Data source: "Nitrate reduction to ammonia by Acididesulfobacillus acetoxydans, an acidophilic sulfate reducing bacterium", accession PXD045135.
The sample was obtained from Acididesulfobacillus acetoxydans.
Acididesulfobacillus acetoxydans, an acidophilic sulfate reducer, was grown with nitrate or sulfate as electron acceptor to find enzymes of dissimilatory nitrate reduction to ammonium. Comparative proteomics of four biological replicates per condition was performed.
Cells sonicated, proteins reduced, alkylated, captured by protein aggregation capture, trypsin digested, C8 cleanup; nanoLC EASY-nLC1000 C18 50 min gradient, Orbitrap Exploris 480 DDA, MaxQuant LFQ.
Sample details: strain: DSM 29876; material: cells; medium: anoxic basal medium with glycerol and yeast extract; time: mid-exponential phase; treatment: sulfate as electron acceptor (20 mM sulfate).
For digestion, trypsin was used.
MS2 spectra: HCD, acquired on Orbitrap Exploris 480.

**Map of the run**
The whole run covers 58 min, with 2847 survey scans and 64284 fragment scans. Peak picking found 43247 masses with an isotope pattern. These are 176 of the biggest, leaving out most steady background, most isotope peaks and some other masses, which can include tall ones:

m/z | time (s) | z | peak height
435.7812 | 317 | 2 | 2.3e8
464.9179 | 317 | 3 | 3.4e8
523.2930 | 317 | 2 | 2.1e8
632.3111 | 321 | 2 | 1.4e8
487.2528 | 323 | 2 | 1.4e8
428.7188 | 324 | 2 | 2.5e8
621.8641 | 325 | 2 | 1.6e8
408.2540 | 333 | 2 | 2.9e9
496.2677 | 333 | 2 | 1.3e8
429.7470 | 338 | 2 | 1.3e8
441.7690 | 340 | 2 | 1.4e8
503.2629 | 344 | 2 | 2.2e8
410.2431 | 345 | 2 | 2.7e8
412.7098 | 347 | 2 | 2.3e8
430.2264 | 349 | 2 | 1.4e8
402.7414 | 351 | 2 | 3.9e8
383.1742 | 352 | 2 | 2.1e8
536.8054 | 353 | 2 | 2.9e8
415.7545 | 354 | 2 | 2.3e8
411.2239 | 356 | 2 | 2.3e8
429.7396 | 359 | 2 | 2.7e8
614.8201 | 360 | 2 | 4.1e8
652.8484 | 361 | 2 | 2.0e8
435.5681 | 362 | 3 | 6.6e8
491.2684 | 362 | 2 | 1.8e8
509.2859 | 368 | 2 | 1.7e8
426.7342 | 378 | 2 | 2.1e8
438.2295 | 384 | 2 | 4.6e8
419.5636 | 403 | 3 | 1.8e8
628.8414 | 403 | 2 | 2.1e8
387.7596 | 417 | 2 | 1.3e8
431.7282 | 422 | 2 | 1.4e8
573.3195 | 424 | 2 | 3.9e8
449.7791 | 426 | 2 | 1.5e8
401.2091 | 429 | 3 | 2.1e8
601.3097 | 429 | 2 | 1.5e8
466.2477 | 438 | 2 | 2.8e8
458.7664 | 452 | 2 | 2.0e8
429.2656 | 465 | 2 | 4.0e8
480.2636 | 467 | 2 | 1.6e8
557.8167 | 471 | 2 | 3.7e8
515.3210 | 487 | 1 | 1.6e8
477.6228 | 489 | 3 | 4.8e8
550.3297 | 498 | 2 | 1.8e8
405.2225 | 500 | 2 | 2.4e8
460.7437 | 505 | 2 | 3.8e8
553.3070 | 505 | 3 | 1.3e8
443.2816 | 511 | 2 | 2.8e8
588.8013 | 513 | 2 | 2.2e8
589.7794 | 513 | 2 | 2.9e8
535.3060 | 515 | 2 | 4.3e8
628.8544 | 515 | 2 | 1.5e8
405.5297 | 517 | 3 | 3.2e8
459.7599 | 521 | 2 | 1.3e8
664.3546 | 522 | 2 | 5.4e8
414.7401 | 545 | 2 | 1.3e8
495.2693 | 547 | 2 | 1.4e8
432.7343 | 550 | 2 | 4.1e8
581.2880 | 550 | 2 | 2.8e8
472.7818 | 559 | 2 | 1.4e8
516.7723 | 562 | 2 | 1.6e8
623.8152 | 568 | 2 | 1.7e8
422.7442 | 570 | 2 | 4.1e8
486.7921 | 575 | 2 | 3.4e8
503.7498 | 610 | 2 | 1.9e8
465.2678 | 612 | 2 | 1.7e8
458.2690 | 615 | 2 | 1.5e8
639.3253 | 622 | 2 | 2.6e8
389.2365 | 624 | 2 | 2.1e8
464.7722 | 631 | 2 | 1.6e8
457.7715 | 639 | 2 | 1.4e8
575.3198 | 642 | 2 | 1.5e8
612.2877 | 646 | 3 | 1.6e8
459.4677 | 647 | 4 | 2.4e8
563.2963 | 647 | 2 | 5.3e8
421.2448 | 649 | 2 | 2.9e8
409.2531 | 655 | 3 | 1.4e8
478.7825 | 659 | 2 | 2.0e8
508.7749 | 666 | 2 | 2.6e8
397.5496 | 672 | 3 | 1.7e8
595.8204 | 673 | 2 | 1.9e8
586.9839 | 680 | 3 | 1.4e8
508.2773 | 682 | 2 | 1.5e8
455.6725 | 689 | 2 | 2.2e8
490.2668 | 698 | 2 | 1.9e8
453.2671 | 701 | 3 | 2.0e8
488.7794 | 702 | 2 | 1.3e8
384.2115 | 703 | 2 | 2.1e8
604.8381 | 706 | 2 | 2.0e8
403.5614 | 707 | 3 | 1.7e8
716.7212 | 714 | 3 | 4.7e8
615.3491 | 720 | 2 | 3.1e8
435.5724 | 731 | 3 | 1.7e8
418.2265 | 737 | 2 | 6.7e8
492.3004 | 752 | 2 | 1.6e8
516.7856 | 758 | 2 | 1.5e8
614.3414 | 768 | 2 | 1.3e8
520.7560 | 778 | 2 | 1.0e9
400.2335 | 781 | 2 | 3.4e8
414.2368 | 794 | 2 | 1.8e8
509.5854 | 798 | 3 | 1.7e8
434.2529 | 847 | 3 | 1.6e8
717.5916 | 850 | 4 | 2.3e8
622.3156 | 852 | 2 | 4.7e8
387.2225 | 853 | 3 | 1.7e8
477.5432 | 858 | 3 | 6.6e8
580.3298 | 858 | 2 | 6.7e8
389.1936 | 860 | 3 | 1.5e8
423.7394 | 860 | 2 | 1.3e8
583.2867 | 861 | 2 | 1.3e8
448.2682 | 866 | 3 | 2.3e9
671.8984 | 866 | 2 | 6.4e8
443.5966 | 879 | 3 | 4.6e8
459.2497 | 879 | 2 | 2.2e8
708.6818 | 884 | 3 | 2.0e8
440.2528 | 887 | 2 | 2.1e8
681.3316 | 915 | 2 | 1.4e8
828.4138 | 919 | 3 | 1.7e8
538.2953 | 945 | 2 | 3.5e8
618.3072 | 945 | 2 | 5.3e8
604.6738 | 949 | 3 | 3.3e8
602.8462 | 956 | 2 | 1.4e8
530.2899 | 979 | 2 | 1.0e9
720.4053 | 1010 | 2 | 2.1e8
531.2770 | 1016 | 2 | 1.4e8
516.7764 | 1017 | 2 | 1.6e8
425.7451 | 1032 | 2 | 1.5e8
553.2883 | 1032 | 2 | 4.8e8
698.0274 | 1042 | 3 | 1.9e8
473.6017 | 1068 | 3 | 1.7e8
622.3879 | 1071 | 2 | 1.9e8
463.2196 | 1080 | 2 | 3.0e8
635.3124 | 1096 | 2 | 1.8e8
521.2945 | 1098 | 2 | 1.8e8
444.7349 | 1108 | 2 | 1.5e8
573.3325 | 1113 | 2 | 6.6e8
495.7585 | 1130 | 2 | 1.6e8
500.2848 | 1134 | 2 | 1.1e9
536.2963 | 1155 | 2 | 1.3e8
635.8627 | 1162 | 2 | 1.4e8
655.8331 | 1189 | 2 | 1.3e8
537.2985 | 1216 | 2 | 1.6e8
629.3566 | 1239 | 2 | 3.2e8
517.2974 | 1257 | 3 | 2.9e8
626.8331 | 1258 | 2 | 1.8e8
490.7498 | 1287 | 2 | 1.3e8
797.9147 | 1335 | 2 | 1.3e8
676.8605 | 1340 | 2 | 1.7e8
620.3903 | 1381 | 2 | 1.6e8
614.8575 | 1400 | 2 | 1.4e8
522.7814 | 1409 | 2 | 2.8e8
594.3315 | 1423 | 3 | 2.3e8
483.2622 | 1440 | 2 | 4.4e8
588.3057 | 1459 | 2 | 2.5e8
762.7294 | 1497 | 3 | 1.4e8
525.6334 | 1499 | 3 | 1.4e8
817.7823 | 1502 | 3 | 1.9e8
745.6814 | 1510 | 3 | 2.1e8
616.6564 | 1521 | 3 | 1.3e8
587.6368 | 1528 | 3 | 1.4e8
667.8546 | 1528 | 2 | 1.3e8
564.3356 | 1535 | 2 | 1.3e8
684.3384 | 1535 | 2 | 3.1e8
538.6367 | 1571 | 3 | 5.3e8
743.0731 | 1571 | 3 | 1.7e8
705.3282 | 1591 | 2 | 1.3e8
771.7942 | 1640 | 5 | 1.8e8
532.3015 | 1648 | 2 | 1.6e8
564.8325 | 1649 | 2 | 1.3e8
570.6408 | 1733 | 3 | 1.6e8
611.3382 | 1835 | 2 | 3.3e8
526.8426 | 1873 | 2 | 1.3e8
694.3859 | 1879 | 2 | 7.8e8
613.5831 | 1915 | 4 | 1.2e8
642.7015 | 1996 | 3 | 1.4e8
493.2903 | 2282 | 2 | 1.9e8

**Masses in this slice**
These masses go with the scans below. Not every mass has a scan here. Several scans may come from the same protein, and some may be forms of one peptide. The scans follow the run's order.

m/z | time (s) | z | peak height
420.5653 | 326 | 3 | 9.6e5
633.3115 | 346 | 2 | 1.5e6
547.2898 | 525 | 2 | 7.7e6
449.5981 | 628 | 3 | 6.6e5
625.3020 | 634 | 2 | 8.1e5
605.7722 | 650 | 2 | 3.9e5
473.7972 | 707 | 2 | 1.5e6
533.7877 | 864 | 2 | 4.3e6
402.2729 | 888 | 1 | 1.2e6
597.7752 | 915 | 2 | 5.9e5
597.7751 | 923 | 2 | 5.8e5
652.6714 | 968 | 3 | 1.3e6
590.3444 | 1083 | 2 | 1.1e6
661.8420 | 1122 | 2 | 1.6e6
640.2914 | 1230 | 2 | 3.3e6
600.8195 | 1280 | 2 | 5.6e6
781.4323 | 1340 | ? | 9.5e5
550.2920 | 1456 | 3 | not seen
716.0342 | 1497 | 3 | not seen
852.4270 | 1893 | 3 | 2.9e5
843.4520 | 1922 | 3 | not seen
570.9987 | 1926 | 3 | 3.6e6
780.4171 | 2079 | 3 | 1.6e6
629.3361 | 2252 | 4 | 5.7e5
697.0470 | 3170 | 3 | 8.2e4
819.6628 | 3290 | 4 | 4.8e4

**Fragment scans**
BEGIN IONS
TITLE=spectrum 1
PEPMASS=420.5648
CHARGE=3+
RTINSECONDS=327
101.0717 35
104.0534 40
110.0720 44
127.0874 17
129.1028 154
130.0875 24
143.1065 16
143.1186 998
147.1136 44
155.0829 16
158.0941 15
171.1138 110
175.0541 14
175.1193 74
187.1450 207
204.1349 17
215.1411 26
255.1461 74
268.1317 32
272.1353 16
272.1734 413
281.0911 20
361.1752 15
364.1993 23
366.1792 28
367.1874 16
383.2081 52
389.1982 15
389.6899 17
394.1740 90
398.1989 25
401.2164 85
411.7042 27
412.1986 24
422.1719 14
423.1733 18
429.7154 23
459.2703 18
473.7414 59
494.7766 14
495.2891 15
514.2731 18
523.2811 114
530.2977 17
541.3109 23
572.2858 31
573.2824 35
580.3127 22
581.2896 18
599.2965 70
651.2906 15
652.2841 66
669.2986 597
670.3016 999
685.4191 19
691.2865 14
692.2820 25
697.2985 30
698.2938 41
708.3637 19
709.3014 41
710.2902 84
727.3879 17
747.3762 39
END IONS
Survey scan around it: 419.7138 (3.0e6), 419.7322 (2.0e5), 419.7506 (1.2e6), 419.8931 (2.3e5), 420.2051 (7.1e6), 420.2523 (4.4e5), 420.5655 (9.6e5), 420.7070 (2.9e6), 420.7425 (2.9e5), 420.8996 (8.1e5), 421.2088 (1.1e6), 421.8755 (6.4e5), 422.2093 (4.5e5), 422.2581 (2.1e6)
Peptide call: TIVAQHDKYGK (0.90)
Assignments: 101.0717 imm. Q; 110.0720 imm. H; 129.1028 y1-H2O; 130.0875 y1-NH3; 147.1136 y1; 187.1450 a2; 204.1349 y2; 215.1411 b2; 429.7154 y7-NH3^2; 473.7414 y8^2; 495.2891 y4; 514.2731 y9-H2O^2; 523.2811 y9^2; 747.3762 y6

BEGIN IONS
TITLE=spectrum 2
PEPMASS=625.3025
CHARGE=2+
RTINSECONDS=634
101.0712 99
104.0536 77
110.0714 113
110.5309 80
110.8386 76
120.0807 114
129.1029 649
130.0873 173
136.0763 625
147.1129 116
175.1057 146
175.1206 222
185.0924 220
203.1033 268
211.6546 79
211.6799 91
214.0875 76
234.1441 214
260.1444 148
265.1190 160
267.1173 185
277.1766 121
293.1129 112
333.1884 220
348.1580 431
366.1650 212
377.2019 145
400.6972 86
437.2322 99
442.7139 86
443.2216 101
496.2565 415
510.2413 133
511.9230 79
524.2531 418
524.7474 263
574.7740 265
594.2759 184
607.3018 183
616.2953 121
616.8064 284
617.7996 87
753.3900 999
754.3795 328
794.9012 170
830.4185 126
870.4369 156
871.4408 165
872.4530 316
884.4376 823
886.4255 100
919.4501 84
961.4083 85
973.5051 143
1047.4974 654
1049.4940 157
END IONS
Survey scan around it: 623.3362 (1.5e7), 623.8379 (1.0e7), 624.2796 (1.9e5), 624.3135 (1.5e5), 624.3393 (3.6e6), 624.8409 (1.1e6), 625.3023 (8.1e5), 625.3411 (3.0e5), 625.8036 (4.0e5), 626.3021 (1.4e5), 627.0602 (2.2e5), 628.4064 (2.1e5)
Peptide call: TTYMKEYGTR (0.99)
Assignments: 104.0536 imm. M; 136.0763 imm. Y; 175.1057 a2; 175.1206 y1; 185.0924 b2-H2O; 203.1033 b2; 260.1444 internal MK; 265.1190 internal TY; 293.1129 internal EY; 333.1884 y3; 348.1580 b3-H2O; 366.1650 b3; 377.2019 y6^2; 442.7139 y7^2; 496.2565 y4; 524.2531 y8^2; 574.7740 y9^2; 607.3018 b5-H2O; 616.2953 p-H2O^2; 753.3900 y6; 884.4376 y7; 1047.4974 y8

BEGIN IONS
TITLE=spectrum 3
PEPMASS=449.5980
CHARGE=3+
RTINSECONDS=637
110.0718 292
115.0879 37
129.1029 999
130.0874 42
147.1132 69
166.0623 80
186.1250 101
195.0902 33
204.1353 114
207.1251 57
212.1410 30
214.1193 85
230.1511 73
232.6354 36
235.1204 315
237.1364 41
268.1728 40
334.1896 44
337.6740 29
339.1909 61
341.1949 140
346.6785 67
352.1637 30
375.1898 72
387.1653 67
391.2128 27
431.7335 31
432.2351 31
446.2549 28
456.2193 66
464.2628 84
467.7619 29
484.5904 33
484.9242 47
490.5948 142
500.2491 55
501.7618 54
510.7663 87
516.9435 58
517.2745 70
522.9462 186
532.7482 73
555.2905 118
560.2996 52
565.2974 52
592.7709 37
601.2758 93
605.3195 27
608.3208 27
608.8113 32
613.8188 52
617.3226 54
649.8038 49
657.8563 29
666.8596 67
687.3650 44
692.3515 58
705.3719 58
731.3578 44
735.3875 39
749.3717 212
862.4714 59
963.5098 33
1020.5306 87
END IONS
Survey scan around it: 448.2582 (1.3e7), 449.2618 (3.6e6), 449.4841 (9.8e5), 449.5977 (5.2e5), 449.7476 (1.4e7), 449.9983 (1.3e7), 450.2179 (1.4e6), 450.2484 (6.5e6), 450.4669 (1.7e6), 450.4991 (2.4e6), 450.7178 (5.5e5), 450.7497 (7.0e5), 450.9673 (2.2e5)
Peptide call: not identified
Part of the spectrum fits: TKPHVNVGTIGHVDHGK (4+), giving 147.1132 y1; 204.1353 y2; 230.1511 b2; 341.1949 y3; 456.2193 y4; 464.2628 b4; 555.2905 y5; 692.3515 y6; 749.3717 y7

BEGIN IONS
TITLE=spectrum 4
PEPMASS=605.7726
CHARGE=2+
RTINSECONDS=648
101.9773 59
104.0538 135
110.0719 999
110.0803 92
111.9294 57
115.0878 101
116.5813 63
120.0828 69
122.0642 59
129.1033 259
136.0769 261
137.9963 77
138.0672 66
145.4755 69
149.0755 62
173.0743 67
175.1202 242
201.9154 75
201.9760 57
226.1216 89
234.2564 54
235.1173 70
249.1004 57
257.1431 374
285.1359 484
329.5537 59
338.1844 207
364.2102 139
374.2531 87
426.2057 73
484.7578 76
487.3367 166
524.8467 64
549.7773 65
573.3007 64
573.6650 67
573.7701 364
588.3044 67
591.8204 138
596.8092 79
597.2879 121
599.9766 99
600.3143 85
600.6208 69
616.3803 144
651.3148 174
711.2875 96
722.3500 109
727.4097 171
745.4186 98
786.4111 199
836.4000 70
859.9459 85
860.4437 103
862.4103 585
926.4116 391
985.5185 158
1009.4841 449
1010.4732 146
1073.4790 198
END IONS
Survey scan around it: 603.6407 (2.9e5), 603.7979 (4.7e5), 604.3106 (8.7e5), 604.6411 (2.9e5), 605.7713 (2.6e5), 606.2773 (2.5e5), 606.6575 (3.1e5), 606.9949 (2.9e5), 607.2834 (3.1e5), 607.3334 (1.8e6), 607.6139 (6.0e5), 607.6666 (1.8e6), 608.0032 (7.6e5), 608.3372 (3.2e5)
Peptide call: HFGM[Oxidation]APSEYR (0.99)
Assignments: 104.0538 imm. M; 110.0719 imm. H; 120.0828 imm. F; 136.0769 imm. Y; 175.1202 y1; 257.1431 a2; 285.1359 b2; 338.1844 y2; 573.7701 p-CH4SO^2; 651.3148 y5; 722.3500 y6; 862.4103 y8-CH4SO; 926.4116 y8; 1009.4841 y9-CH4SO; 1073.4790 y9

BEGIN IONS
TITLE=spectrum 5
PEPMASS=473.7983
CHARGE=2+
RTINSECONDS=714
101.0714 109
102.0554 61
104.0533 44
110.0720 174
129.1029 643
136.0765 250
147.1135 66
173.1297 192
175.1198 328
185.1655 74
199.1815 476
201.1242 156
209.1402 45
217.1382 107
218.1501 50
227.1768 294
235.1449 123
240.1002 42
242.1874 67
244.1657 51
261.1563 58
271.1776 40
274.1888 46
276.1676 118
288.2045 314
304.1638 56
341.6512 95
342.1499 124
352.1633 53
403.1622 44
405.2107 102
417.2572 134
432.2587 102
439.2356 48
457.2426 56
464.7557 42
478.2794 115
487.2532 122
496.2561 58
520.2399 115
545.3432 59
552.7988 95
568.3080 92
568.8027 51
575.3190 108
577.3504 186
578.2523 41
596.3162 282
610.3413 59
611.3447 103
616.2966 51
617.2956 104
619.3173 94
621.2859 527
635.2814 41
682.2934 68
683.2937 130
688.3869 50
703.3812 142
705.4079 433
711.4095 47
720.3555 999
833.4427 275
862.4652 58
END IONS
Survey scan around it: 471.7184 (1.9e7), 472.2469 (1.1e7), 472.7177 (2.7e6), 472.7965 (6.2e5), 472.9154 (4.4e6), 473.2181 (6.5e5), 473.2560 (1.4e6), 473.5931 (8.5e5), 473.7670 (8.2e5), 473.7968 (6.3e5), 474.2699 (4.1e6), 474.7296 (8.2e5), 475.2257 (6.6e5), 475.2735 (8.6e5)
Peptide call: LKQVGFVR (0.90)
Assignments: 101.0714 imm. Q; 175.1198 y1; 242.1874 b2; 274.1888 y2; 417.2572 y7^2; 478.2794 y4; 577.3504 y5; 688.3869 y6-NH3; 705.4079 y6
Looks chimeric with: ILVTDETR (2+), giving 227.1768 b2; 276.1676 y2; 405.2107 y3; 520.2399 y4; 621.2859 y5; 720.3555 y6; 833.4427 y7

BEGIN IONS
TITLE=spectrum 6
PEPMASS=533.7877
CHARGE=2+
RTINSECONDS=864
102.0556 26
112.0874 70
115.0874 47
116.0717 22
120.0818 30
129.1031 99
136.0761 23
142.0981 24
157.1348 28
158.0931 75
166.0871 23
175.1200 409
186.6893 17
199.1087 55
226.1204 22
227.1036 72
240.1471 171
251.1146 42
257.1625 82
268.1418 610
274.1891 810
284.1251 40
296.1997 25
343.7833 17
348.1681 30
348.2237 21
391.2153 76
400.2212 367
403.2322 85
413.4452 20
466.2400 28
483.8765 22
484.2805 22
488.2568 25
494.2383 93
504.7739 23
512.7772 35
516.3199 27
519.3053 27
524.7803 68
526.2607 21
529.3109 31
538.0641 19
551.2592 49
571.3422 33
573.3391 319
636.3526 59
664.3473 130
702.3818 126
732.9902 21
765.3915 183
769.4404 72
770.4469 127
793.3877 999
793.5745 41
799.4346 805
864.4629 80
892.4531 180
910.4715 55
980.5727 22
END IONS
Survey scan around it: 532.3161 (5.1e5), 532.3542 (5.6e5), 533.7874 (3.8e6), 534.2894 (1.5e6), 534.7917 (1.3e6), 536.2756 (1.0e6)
Peptide call: [Gln->pyro-Glu]-QRPEGLEVR (0.99)
Assignments: 102.0556 imm. E; 112.0874 imm. R-NH3; 158.0931 y1-NH3; 175.1200 y1; 199.1087 internal PE-CO; 227.1036 internal PE; 240.1471 a2; 251.1146 b2-NH3; 257.1625 y2-NH3; 268.1418 b2; 274.1891 y2; 284.1251 internal PEG; 348.1681 b3-NH3; 391.2153 y7-H2O^2; 400.2212 y7^2; 403.2322 y3; 466.2400 a4; 494.2383 b4; 516.3199 y4; 524.7803 p-H2O^2; 551.2592 b5; 573.3391 y5; 636.3526 a6; 664.3473 b6; 702.3818 y6; 765.3915 a7; 793.3877 b7; 799.4346 y7; 864.4629 a8; 892.4531 b8

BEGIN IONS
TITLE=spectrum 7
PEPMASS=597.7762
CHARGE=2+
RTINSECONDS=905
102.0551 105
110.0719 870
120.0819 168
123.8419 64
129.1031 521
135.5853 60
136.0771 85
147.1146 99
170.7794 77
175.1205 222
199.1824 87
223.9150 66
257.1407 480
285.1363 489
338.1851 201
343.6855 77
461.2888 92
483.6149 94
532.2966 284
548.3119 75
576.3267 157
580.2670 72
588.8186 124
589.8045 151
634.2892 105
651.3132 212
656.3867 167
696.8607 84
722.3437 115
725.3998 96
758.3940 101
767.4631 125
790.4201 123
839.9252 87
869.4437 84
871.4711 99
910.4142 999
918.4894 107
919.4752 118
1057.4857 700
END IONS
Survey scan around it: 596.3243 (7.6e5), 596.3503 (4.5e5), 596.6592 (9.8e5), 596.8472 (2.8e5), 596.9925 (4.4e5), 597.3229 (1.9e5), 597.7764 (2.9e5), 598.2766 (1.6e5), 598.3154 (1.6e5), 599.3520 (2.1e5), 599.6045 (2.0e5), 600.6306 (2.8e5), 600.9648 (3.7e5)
Against scan 4, the neutral mass is about 15.99 Da lighter. The peaks in common include that scan's b2, y1, y2, y5 and y6. Shifted by that mass: scan 4's y8 to 910.4142, y9 to 1057.4857.
Peptide call: HFGMAPSEYR (0.99)
Assignments: 102.0551 imm. E; 110.0719 imm. H; 120.0819 imm. F; 136.0771 imm. Y; 175.1205 y1; 257.1407 a2; 285.1363 b2; 338.1851 y2; 634.2892 y5-NH3; 651.3132 y5; 722.3437 y6; 910.4142 y8; 1057.4857 y9

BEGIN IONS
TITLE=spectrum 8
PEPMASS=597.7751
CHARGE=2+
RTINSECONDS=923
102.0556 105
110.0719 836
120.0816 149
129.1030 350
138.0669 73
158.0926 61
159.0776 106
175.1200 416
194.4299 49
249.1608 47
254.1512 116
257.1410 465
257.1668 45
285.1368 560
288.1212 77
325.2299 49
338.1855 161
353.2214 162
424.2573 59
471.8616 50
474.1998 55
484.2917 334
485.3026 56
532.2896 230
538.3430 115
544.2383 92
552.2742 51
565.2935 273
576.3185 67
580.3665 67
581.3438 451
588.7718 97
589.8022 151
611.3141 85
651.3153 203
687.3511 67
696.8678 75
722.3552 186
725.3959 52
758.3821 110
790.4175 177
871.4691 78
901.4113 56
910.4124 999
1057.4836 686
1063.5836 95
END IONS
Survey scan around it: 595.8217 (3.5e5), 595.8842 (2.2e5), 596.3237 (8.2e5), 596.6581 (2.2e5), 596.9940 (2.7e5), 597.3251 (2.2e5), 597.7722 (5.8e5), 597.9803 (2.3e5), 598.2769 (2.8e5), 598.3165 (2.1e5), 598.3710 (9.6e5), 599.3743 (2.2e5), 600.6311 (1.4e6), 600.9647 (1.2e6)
The same precursor as scan 7 and at about the same time. The peaks in common include scan 7's b2, y1, y2, y5, y6, y8 and y9.
Peptide call: HFGMAPSEYR (0.99)
Assignments: 102.0556 imm. E; 110.0719 imm. H; 120.0816 imm. F; 158.0926 y1-NH3; 175.1200 y1; 257.1410 a2; 285.1368 b2; 338.1855 y2; 544.2383 b5; 588.7718 p-H2O^2; 651.3153 y5; 722.3552 y6; 910.4124 y8; 1057.4836 y9

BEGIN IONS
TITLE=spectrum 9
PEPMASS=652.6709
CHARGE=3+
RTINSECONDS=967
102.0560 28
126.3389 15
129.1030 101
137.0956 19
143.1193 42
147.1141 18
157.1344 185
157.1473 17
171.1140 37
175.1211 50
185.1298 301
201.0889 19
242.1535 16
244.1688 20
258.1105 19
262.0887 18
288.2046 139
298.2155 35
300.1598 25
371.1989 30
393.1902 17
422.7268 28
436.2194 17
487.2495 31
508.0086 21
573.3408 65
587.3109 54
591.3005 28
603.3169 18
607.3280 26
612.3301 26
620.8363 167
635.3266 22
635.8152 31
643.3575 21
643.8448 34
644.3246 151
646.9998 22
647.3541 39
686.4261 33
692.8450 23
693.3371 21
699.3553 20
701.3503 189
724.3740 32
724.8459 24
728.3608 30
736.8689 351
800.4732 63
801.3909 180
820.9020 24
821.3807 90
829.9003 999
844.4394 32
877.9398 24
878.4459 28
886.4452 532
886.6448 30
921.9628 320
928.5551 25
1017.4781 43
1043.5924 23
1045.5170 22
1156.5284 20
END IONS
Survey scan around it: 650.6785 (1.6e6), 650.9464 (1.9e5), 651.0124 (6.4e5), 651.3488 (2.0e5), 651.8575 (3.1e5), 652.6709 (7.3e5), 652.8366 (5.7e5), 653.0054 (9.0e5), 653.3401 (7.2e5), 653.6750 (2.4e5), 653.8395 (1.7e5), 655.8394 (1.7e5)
Peptide call: IALGEANNTVEGAAANRER (0.99)
Assignments: 102.0560 imm. E; 143.1193 internal LG-CO; 157.1344 a2; 171.1140 internal LG; 175.1211 y1; 185.1298 b2; 201.0889 internal EA; 242.1535 internal ALG; 258.1105 internal GEA; 298.2155 b3; 300.1598 internal LGE; 422.7268 y8^2; 487.2495 y9^2; 587.3109 y11^2; 591.3005 y17^3; 635.3266 y12-H2O^2; 635.8152 y12-NH3^2; 644.3246 y12^2; 646.9998 p-NH3^3; 692.8450 y13-NH3^2; 699.3553 y6-NH3; 701.3503 y13^2; 728.3608 y14-NH3^2; 736.8689 y14^2; 801.3909 y15^2; 820.9020 y16-H2O^2; 821.3807 y16-NH3^2; 829.9003 y16^2; 844.4394 y8; 877.9398 y17-NH3^2; 878.4459 y17-NH3^2 M+1; 886.4452 y17^2; 921.9628 y18^2

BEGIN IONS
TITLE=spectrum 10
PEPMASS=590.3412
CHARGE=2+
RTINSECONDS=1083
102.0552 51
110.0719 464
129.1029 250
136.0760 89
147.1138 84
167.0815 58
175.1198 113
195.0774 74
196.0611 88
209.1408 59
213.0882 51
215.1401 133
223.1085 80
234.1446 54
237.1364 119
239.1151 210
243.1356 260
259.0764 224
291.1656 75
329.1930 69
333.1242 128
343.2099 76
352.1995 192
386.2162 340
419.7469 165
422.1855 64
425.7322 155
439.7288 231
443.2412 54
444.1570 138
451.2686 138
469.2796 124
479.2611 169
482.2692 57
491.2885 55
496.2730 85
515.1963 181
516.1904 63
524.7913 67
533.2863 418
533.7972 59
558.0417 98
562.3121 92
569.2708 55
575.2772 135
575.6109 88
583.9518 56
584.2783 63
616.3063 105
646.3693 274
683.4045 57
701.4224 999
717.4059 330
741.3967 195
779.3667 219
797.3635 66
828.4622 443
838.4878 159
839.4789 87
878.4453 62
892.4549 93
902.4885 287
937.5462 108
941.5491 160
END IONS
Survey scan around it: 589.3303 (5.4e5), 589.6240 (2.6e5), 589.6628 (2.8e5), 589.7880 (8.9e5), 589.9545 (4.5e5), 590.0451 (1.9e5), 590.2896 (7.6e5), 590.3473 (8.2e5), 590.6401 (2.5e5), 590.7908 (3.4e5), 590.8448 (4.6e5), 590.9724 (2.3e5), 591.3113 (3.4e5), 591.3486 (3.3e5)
Peptide call: IEVHPLSIGSK (0.99)
Assignments: 102.0552 imm. E; 110.0719 imm. H; 129.1029 y1-H2O; 147.1138 y1; 215.1401 a2; 234.1446 y2; 237.1364 y5-H2O^2; 243.1356 b2; 291.1656 y3; 419.7469 y8^2; 451.2686 a4; 469.2796 y9^2; 479.2611 b4; 491.2885 y5; 524.7913 y10-H2O^2; 533.7972 y10^2; 683.4045 y7-H2O; 701.4224 y7; 838.4878 y8; 937.5462 y9
Looks chimeric with: EM[Oxidation]GQALFGPGR (2+), giving 175.1198 y1; 329.1930 y3; 386.2162 y4; 533.2863 y5; 646.3693 y6; 717.4059 y7; 902.4885 y9

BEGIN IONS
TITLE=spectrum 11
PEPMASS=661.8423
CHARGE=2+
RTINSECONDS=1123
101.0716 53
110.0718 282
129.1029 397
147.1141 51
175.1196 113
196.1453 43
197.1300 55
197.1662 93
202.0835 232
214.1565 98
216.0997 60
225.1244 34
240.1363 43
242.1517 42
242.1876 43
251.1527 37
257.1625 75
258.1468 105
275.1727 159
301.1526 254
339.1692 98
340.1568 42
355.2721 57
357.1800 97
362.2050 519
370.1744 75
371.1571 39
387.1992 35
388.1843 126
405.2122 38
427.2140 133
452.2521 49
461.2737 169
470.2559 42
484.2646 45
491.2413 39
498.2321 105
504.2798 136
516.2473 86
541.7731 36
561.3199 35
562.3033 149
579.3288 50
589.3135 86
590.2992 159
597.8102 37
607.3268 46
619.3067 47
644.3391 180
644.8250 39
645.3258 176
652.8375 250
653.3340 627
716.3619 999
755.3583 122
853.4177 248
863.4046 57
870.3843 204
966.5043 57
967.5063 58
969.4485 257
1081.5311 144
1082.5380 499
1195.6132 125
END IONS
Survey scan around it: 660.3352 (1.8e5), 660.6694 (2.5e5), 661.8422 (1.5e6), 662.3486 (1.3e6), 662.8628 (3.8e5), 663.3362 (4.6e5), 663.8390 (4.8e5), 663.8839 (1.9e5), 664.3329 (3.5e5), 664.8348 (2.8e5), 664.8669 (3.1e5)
Peptide call: QLDLHPDELSR (0.99)
Assignments: 101.0716 a1; 110.0718 imm. H; 175.1196 y1; 214.1565 a2; 225.1244 b2-NH3; 242.1517 b2; 251.1527 internal LH; 301.1526 y5-H2O^2; 339.1692 b3-H2O; 340.1568 b3-NH3; 357.1800 b3; 427.2140 y7^2; 452.2521 b4-H2O; 470.2559 b4; 504.2798 y4; 579.3288 a5; 589.3135 b5-H2O; 590.2992 b5-NH3; 597.8102 y10^2; 607.3268 b5; 619.3067 y5; 652.8375 p-H2O^2; 653.3340 p-NH3^2; 716.3619 y6; 853.4177 y7; 966.5043 y8; 967.5063 y8 M+1; 1081.5311 y9
Looks chimeric with: KIIVDTYGGMAR (2+), giving 242.1876 b2; 355.2721 b3; 491.2413 y5; 755.3583 y7; 870.3843 y8; 969.4485 y9; 1082.5380 y10; 1195.6132 y11

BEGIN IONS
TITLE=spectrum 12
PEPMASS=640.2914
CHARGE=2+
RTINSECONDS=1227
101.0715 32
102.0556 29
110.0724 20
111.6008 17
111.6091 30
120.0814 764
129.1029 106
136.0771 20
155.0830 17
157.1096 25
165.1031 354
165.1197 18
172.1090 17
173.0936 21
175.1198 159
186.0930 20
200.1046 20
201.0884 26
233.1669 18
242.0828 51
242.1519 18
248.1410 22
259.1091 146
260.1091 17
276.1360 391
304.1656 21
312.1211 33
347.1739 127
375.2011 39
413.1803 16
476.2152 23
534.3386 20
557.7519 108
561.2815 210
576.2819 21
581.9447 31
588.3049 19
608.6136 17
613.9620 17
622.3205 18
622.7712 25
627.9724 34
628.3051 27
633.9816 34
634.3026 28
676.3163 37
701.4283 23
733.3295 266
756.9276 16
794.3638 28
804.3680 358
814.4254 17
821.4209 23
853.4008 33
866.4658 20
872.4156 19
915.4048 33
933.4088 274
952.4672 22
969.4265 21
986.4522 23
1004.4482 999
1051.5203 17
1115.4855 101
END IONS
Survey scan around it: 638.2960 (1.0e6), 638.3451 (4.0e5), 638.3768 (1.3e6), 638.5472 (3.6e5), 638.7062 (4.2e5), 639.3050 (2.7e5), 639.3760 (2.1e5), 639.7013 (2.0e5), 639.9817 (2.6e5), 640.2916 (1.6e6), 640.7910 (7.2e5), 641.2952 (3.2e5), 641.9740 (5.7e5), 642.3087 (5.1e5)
Peptide call: FQAEAGDWAER (0.99)
Assignments: 101.0715 imm. Q; 102.0556 imm. E; 120.0814 imm. F; 157.1096 y1-H2O; 172.1090 internal QA-CO; 173.0936 internal AE-CO; 175.1198 y1; 200.1046 internal QA; 201.0884 internal AE; 248.1410 a2; 259.1091 b2-NH3; 276.1360 b2; 304.1656 y2; 347.1739 b3; 375.2011 y3; 476.2152 b4; 557.7519 y10-H2O^2; 561.2815 y4; 733.3295 y6; 804.3680 y7; 915.4048 y8-H2O; 933.4088 y8; 1004.4482 y9; 1115.4855 y10-NH3

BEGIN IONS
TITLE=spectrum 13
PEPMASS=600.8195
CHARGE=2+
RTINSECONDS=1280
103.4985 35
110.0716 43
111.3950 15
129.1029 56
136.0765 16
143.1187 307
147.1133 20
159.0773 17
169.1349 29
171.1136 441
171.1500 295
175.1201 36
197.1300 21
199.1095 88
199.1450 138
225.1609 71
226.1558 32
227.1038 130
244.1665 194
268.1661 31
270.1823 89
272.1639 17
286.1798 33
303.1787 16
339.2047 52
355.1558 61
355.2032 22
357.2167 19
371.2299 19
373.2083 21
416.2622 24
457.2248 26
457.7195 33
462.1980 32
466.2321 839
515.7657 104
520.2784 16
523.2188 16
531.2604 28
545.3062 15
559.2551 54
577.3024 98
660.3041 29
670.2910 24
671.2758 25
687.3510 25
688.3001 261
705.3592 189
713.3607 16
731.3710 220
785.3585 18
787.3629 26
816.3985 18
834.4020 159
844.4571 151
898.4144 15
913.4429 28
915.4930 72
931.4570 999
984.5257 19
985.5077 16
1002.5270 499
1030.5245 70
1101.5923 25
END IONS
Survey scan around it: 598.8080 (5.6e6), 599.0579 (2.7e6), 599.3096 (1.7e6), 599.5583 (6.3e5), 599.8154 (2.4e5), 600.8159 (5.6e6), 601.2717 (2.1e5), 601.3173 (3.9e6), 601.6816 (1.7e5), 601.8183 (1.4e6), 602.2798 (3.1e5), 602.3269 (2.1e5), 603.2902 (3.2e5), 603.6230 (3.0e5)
Peptide call: GIVPEQGFEPK (0.99)
Assignments: 129.1029 y1-H2O; 143.1187 a2; 147.1133 y1; 169.1349 internal VP-CO; 171.1136 b2; 197.1300 internal VP; 199.1095 internal PE-CO; 226.1558 y2-H2O; 227.1038 internal PE; 244.1665 y2; 270.1823 b3; 355.2032 y3-H2O; 373.2083 y3; 457.2248 y8-H2O^2; 457.7195 y8-NH3^2; 462.1980 internal EQGF; 466.2321 y8^2; 515.7657 y9^2; 520.2784 y4; 559.2551 internal PEQGF; 577.3024 y5; 687.3510 y6-H2O; 688.3001 internal PEQGFE; 705.3592 y6; 816.3985 y7-H2O; 834.4020 y7; 913.4429 y8-H2O; 931.4570 y8; 1030.5245 y9
Looks chimeric with: VVSALEGELQR (2+), giving 175.1201 y1; 199.1450 b2; 286.1798 b3; 303.1787 y2; 357.2167 b4; 416.2622 y3; 545.3062 y4; 731.3710 y6; 844.4571 y7; 915.4930 y8; 1002.5270 y9; 1101.5923 y10

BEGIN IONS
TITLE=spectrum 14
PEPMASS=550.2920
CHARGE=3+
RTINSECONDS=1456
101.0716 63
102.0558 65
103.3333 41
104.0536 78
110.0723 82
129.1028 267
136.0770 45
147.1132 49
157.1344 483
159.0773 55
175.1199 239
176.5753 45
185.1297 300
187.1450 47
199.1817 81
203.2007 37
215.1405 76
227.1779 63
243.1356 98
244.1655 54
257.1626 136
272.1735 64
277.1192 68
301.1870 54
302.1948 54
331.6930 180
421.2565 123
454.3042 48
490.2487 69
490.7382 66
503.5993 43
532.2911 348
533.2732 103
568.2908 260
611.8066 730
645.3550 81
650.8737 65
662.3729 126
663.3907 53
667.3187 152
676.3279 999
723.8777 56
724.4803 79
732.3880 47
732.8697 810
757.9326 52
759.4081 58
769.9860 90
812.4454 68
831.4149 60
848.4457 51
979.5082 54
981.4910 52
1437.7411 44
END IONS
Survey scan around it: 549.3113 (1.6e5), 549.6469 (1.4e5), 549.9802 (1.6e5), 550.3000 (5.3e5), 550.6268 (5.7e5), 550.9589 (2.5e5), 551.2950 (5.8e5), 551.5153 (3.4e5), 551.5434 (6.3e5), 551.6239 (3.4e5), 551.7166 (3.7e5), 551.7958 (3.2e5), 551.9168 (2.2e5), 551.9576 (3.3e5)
Peptide call: ALIESGVMADYARPR (0.99)
Assignments: 102.0558 imm. E; 104.0536 imm. M; 136.0770 imm. Y; 157.1344 a2; 175.1199 y1; 185.1297 b2; 199.1817 internal LI-CO; 215.1405 internal IE-CO; 227.1779 internal LI; 243.1356 internal IE; 272.1735 y2; 331.6930 y5^2; 490.2487 y8^2; 568.2908 y10^2; 611.8066 y11^2; 645.3550 y5-NH3; 662.3729 y5; 667.3187 y12-H2O^2; 676.3279 y12^2; 732.8697 y13^2; 831.4149 y7-NH3; 848.4457 y7

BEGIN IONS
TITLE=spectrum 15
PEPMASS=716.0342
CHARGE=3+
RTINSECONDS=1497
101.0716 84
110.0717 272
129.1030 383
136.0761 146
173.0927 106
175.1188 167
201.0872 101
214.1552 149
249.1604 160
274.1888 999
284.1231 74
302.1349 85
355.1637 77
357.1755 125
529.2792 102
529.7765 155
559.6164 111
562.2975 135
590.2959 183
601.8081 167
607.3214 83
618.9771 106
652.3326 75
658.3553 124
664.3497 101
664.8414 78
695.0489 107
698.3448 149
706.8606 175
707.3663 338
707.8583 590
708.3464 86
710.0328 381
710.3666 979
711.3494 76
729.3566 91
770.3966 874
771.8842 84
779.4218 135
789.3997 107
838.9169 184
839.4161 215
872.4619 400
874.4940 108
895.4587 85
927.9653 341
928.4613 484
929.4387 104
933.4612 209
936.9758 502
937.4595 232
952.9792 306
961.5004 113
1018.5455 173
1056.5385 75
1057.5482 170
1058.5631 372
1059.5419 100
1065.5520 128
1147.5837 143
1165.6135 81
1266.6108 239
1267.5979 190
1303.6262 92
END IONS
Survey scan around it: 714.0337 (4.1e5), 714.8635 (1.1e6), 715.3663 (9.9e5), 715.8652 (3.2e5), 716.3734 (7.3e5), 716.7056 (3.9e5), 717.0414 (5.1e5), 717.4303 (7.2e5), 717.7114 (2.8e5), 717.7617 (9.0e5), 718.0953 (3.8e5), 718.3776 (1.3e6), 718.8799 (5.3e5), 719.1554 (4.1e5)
Relative to scan 11, this peptide measures about 823.41 Da heavier. The peaks in common include scan 11's b3, b5 and y1. Shifted by that mass, divided by the ion's charge: scan 11's y7^2 to 838.9169 (y15^2 here).
Peptide call: QLDLHPDELSRIPEGGDVR (0.90)
Assignments: 101.0716 a1; 110.0717 imm. H; 175.1188 y1; 214.1552 a2; 274.1888 y2; 284.1231 internal PEG; 357.1755 b3; 590.2959 b5-NH3; 607.3214 b5; 664.3497 y12^2; 698.3448 internal PDELSR; 710.0328 p-H2O^3; 710.3666 p-NH3^3; 711.3494 y7-H2O; 729.3566 y7; 770.3966 y14^2; 838.9169 y15^2; 839.4161 y15^2 M+1; 895.4587 y16^2; 927.9653 b17-H2O^2; 928.4613 b17-NH3^2; 936.9758 b17^2; 952.9792 y17^2

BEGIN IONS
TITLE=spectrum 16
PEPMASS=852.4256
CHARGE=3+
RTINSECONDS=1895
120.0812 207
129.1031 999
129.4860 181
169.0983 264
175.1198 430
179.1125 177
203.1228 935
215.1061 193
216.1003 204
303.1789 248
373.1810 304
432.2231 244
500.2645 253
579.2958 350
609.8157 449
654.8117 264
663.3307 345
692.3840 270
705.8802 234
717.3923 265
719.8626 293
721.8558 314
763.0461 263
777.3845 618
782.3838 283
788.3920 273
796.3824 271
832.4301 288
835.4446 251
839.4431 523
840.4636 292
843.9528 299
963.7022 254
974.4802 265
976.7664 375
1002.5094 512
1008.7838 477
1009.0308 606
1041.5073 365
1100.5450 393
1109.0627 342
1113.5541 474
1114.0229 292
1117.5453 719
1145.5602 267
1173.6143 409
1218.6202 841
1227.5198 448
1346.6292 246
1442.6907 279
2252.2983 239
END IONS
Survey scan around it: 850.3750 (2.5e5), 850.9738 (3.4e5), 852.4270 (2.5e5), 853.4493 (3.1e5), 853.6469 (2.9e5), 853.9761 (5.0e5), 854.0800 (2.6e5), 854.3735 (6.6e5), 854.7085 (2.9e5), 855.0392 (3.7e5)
Peptide call: LVREDKEENPDIDYFLFEQR (0.99)
Assignments: 120.0812 imm. F; 175.1198 y1; 303.1789 y2; 432.2231 y3; 500.2645 b8^2; 579.2958 y4; 654.8117 b11-NH3^2; 663.3307 b11^2; 692.3840 y5; 719.8626 b12^2; 721.8558 y11^2; 777.3845 b13^2; 839.4431 y6; 1002.5094 y7; 1113.5541 b9; 1117.5453 y8; 1442.6907 y11

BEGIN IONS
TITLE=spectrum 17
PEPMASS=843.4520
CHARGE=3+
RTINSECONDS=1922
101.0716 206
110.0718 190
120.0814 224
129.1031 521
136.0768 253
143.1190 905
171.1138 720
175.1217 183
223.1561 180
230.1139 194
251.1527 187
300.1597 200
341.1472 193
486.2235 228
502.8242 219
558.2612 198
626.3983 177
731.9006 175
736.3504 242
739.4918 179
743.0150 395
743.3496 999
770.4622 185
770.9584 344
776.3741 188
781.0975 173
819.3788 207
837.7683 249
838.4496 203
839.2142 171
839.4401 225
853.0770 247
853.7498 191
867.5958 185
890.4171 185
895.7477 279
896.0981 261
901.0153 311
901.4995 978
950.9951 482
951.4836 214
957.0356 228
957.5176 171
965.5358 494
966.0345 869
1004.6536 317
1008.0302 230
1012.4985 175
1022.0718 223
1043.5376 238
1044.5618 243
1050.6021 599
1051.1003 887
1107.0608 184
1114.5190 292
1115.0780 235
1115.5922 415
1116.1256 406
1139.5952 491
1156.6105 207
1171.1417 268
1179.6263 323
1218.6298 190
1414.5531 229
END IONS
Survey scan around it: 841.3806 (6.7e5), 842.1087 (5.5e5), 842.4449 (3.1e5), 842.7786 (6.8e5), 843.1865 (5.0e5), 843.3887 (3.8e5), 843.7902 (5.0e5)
Peptide call: AVEEGLENFSVYSVHKLAAPVIR (0.90)
Assignments: 110.0718 imm. H; 120.0814 imm. F; 136.0768 imm. Y; 143.1190 a2; 171.1138 b2; 175.1217 y1; 300.1597 b3; 486.2235 b5; 502.8242 y9^2; 626.3983 y6; 739.4918 y7; 770.4622 y14^2; 770.9584 y14^2 M+1; 837.7683 p-NH3^3; 867.5958 y8; 901.0153 y16^2; 957.0356 y17-NH3^2; 965.5358 y17^2; 966.0345 y17^2 M+1; 1004.6536 y9; 1022.0718 y18^2; 1050.6021 y19^2; 1051.1003 y19^2 M+1; 1171.1417 y21-NH3^2; 1179.6263 y21^2

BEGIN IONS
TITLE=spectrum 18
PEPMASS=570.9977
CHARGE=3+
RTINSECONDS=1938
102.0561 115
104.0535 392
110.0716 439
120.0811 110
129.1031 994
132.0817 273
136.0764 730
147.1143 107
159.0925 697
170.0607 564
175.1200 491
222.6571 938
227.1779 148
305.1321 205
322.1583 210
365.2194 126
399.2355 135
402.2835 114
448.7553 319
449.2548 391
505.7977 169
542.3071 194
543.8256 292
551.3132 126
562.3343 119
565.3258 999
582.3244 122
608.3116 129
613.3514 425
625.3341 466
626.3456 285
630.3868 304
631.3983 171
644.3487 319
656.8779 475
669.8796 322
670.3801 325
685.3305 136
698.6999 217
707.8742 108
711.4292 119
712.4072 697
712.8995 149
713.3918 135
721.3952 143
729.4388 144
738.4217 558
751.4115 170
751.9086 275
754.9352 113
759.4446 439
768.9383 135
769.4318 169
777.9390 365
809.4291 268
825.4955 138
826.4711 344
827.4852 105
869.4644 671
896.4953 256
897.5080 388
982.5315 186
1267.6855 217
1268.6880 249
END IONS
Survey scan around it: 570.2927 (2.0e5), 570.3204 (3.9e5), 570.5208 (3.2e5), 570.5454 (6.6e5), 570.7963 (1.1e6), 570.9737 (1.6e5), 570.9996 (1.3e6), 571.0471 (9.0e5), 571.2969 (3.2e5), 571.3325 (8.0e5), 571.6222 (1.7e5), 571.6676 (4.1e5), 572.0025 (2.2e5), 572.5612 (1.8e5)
Peptide call: RLEPELMLVADRLR (0.99)
Assignments: 102.0561 imm. E; 104.0535 imm. M; 175.1200 y1; 222.6571 y3^2; 365.2194 y6^2; 399.2355 b3; 542.3071 y4-NH3; 543.8256 y9^2; 565.3258 p-NH3^3; 608.3116 b5-NH3; 613.3514 y5-NH3; 625.3341 b5; 656.8779 y11^2; 711.4292 y6-H2O; 712.4072 y6-NH3; 712.8995 y12-NH3^2; 721.3952 y12^2; 729.4388 y6; 738.4217 b6; 768.9383 b13^2; 769.4318 y13-NH3^2; 777.9390 y13^2; 825.4955 y7-NH3; 869.4644 b7; 982.5315 b8; 1267.6855 b11; 1268.6880 b11 M+1

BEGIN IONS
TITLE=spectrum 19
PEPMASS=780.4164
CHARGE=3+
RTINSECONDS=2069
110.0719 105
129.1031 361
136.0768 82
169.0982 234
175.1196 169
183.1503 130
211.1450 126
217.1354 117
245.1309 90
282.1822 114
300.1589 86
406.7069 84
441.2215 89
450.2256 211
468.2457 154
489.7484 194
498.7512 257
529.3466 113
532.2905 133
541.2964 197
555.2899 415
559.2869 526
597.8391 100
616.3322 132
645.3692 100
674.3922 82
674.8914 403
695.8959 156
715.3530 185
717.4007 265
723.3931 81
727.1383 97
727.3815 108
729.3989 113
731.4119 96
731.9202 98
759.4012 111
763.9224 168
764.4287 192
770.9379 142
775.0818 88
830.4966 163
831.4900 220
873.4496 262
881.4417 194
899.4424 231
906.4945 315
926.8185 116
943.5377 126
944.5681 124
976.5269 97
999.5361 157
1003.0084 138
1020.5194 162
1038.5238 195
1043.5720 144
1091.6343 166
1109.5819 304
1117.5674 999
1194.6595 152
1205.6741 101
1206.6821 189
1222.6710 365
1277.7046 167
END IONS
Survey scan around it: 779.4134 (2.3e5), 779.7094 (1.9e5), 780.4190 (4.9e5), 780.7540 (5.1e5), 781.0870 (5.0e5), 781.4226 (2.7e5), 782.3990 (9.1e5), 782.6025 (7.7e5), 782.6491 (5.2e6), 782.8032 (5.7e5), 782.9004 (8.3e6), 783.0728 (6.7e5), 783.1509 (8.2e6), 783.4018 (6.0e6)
Peptide call: PFNRAEPSPLLPFNDDLALGR (0.99)
Assignments: 175.1196 y1; 183.1503 internal PL-CO; 211.1450 internal PL; 217.1354 a2; 245.1309 b2; 300.1589 internal DLA; 406.7069 b7^2; 441.2215 b8-H2O^2; 450.2256 b8^2; 489.7484 b9-H2O^2; 498.7512 b9^2; 529.3466 y5; 555.2899 b10^2; 559.2869 y10^2; 715.3530 b6; 759.4012 y7; 873.4496 y8; 881.4417 b8-H2O; 899.4424 b8; 1020.5194 y9; 1109.5819 b10; 1117.5674 y10; 1222.6710 b11

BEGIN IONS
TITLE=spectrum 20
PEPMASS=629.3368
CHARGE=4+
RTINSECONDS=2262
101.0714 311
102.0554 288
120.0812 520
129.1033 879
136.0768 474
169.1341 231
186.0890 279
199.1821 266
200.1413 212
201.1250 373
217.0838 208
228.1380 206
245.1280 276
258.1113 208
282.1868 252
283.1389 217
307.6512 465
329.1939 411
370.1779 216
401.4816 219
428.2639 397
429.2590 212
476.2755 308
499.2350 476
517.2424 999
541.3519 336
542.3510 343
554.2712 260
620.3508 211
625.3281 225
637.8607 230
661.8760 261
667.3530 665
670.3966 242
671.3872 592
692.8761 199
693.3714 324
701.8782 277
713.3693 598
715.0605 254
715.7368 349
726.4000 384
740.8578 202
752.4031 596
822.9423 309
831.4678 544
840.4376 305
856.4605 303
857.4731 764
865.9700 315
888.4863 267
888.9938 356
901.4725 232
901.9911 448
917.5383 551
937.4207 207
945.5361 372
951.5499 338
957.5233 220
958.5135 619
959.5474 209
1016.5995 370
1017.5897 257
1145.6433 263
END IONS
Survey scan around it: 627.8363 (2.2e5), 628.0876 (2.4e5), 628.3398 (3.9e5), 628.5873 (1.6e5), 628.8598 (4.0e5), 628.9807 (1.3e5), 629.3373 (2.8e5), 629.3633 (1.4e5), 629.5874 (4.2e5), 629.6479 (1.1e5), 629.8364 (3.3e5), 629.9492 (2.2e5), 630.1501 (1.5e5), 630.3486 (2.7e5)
Peptide call: PANSFPVANLTEQEVAEIKSLEK (0.99)
Assignments: 101.0714 imm. Q; 102.0554 imm. E; 120.0812 imm. F; 129.1033 y1-H2O; 283.1389 b3; 370.1779 b4; 476.2755 y4; 499.2350 b5-H2O; 517.2424 b5; 692.8761 y12-H2O^2; 693.3714 y12-NH3^2; 701.8782 y12^2; 713.3693 b7; 715.7368 y19^3; 752.4031 y13^2; 865.9700 y15^2; 901.4725 y16^2; 917.5383 y8; 1016.5995 y9; 1145.6433 y10
Looks chimeric with: LSVTWELVPGR (2+), giving 201.1250 b2; 329.1939 y3; 428.2639 y4; 541.3519 y5; 670.3966 y6; 957.5233 y8

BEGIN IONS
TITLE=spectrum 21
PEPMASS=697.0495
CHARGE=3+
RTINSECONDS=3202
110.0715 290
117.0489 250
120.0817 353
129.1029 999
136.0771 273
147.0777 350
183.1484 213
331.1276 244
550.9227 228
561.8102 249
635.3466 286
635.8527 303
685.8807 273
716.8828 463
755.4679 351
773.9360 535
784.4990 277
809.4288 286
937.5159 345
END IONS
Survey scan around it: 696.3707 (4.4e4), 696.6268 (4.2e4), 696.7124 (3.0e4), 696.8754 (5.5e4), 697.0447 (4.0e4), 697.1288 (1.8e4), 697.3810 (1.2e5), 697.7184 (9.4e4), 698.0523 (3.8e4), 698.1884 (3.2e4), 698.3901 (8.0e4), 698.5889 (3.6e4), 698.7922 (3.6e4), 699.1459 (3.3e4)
Peptide call: unassigned

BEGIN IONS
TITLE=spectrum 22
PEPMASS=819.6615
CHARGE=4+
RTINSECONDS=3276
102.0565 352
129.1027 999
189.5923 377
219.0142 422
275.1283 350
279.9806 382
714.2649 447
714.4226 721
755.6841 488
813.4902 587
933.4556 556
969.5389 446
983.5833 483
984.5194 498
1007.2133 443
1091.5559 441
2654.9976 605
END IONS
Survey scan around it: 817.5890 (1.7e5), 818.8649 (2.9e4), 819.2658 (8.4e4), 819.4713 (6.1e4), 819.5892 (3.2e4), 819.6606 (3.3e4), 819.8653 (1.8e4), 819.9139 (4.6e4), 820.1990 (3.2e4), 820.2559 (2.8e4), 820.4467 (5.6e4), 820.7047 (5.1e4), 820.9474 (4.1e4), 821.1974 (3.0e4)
Peptide call: unidentified

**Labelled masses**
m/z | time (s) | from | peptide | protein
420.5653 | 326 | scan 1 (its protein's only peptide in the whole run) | TIVAQHDKYGK | DGC domain (A0A8S0WNW4) (rests on one peptide)
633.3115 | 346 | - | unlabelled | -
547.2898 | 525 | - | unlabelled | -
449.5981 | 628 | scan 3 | unlabelled | -
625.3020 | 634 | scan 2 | TTYMKEYGTR | Succinate-CoA ligase (ADP-forming) (A0A8S0W4H0)
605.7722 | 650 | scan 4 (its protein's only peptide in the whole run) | HFGM[Oxidation]APSEYR | Homeodomain-like (A0A8S0XVC5) (rests on one peptide)
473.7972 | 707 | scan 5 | LKQVGFVR | HTH ArsR-type DNA-binding domain protein (A0A8S0WNY9)
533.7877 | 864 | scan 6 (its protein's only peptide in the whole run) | [Gln->pyro-Glu]-QRPEGLEVR | Asp23 family (A0A8S0W8V8) (rests on one peptide)
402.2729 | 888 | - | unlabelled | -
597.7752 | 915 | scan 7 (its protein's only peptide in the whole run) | HFGMAPSEYR | Homeodomain-like (A0A8S0XVC5) (rests on one peptide)
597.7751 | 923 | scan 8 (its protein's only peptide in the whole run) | HFGMAPSEYR | Homeodomain-like (A0A8S0XVC5) (rests on one peptide)
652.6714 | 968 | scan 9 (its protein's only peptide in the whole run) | IALGEANNTVEGAAANRER | murQ (rests on one peptide)
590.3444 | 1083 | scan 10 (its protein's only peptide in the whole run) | IEVHPLSIGSK | araA (rests on one peptide)
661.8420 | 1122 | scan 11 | QLDLHPDELSR | Methionine biosynthesis MetW (A0A8S0WVG6)
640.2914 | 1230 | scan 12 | FQAEAGDWAER | Methionine synthase vitamin-B12 independent (A0A8S0VYC9)
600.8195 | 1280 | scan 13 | GIVPEQGFEPK | Methionine synthase vitamin-B12 independent (A0A8S0VYC9)
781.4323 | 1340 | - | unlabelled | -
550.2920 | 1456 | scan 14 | ALIESGVMADYARPR | Methionine synthase vitamin-B12 independent (A0A8S0VYC9)
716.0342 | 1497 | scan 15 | QLDLHPDELSRIPEGGDVR | Methionine biosynthesis MetW (A0A8S0WVG6)
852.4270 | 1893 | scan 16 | LVREDKEENPDIDYFLFEQR | Methionine biosynthesis MetW (A0A8S0WVG6)
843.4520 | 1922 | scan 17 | AVEEGLENFSVYSVHKLAAPVIR | Hydrogenase expression/formation protein HypD (A0A8S0XVB3)
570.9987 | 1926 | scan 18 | RLEPELMLVADRLR | Methionine biosynthesis MetW (A0A8S0WVG6)
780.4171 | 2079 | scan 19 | PFNRAEPSPLLPFNDDLALGR | Hydrogenase expression/formation protein HypD (A0A8S0XVB3)
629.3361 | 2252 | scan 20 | PANSFPVANLTEQEVAEIKSLEK | Uncharacterized protein (A0A8S0W6F5)
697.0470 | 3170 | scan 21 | unlabelled | -
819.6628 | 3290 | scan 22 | unlabelled | -

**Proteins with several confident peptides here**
- Scans 11, 15, 16 and 18: 4 peptides of Methionine biosynthesis MetW (DEACI_0197, A0A8S0WVG6). These scans cover residues 246-259, 281-300 and 463-481 of its 518 residues.
- Scans 12, 13 and 14: 3 peptides of Methionine synthase vitamin-B12 independent (DEACI_0215, A0A8S0VYC9). These scans cover residues 7-17 and 75-100 of its 371 residues.
- Scans 17 and 19: 2 peptides of Hydrogenase expression/formation protein HypD (DEACI_0829, A0A8S0XVB3). These scans cover residues 2-22 and 169-191 of its 378 residues.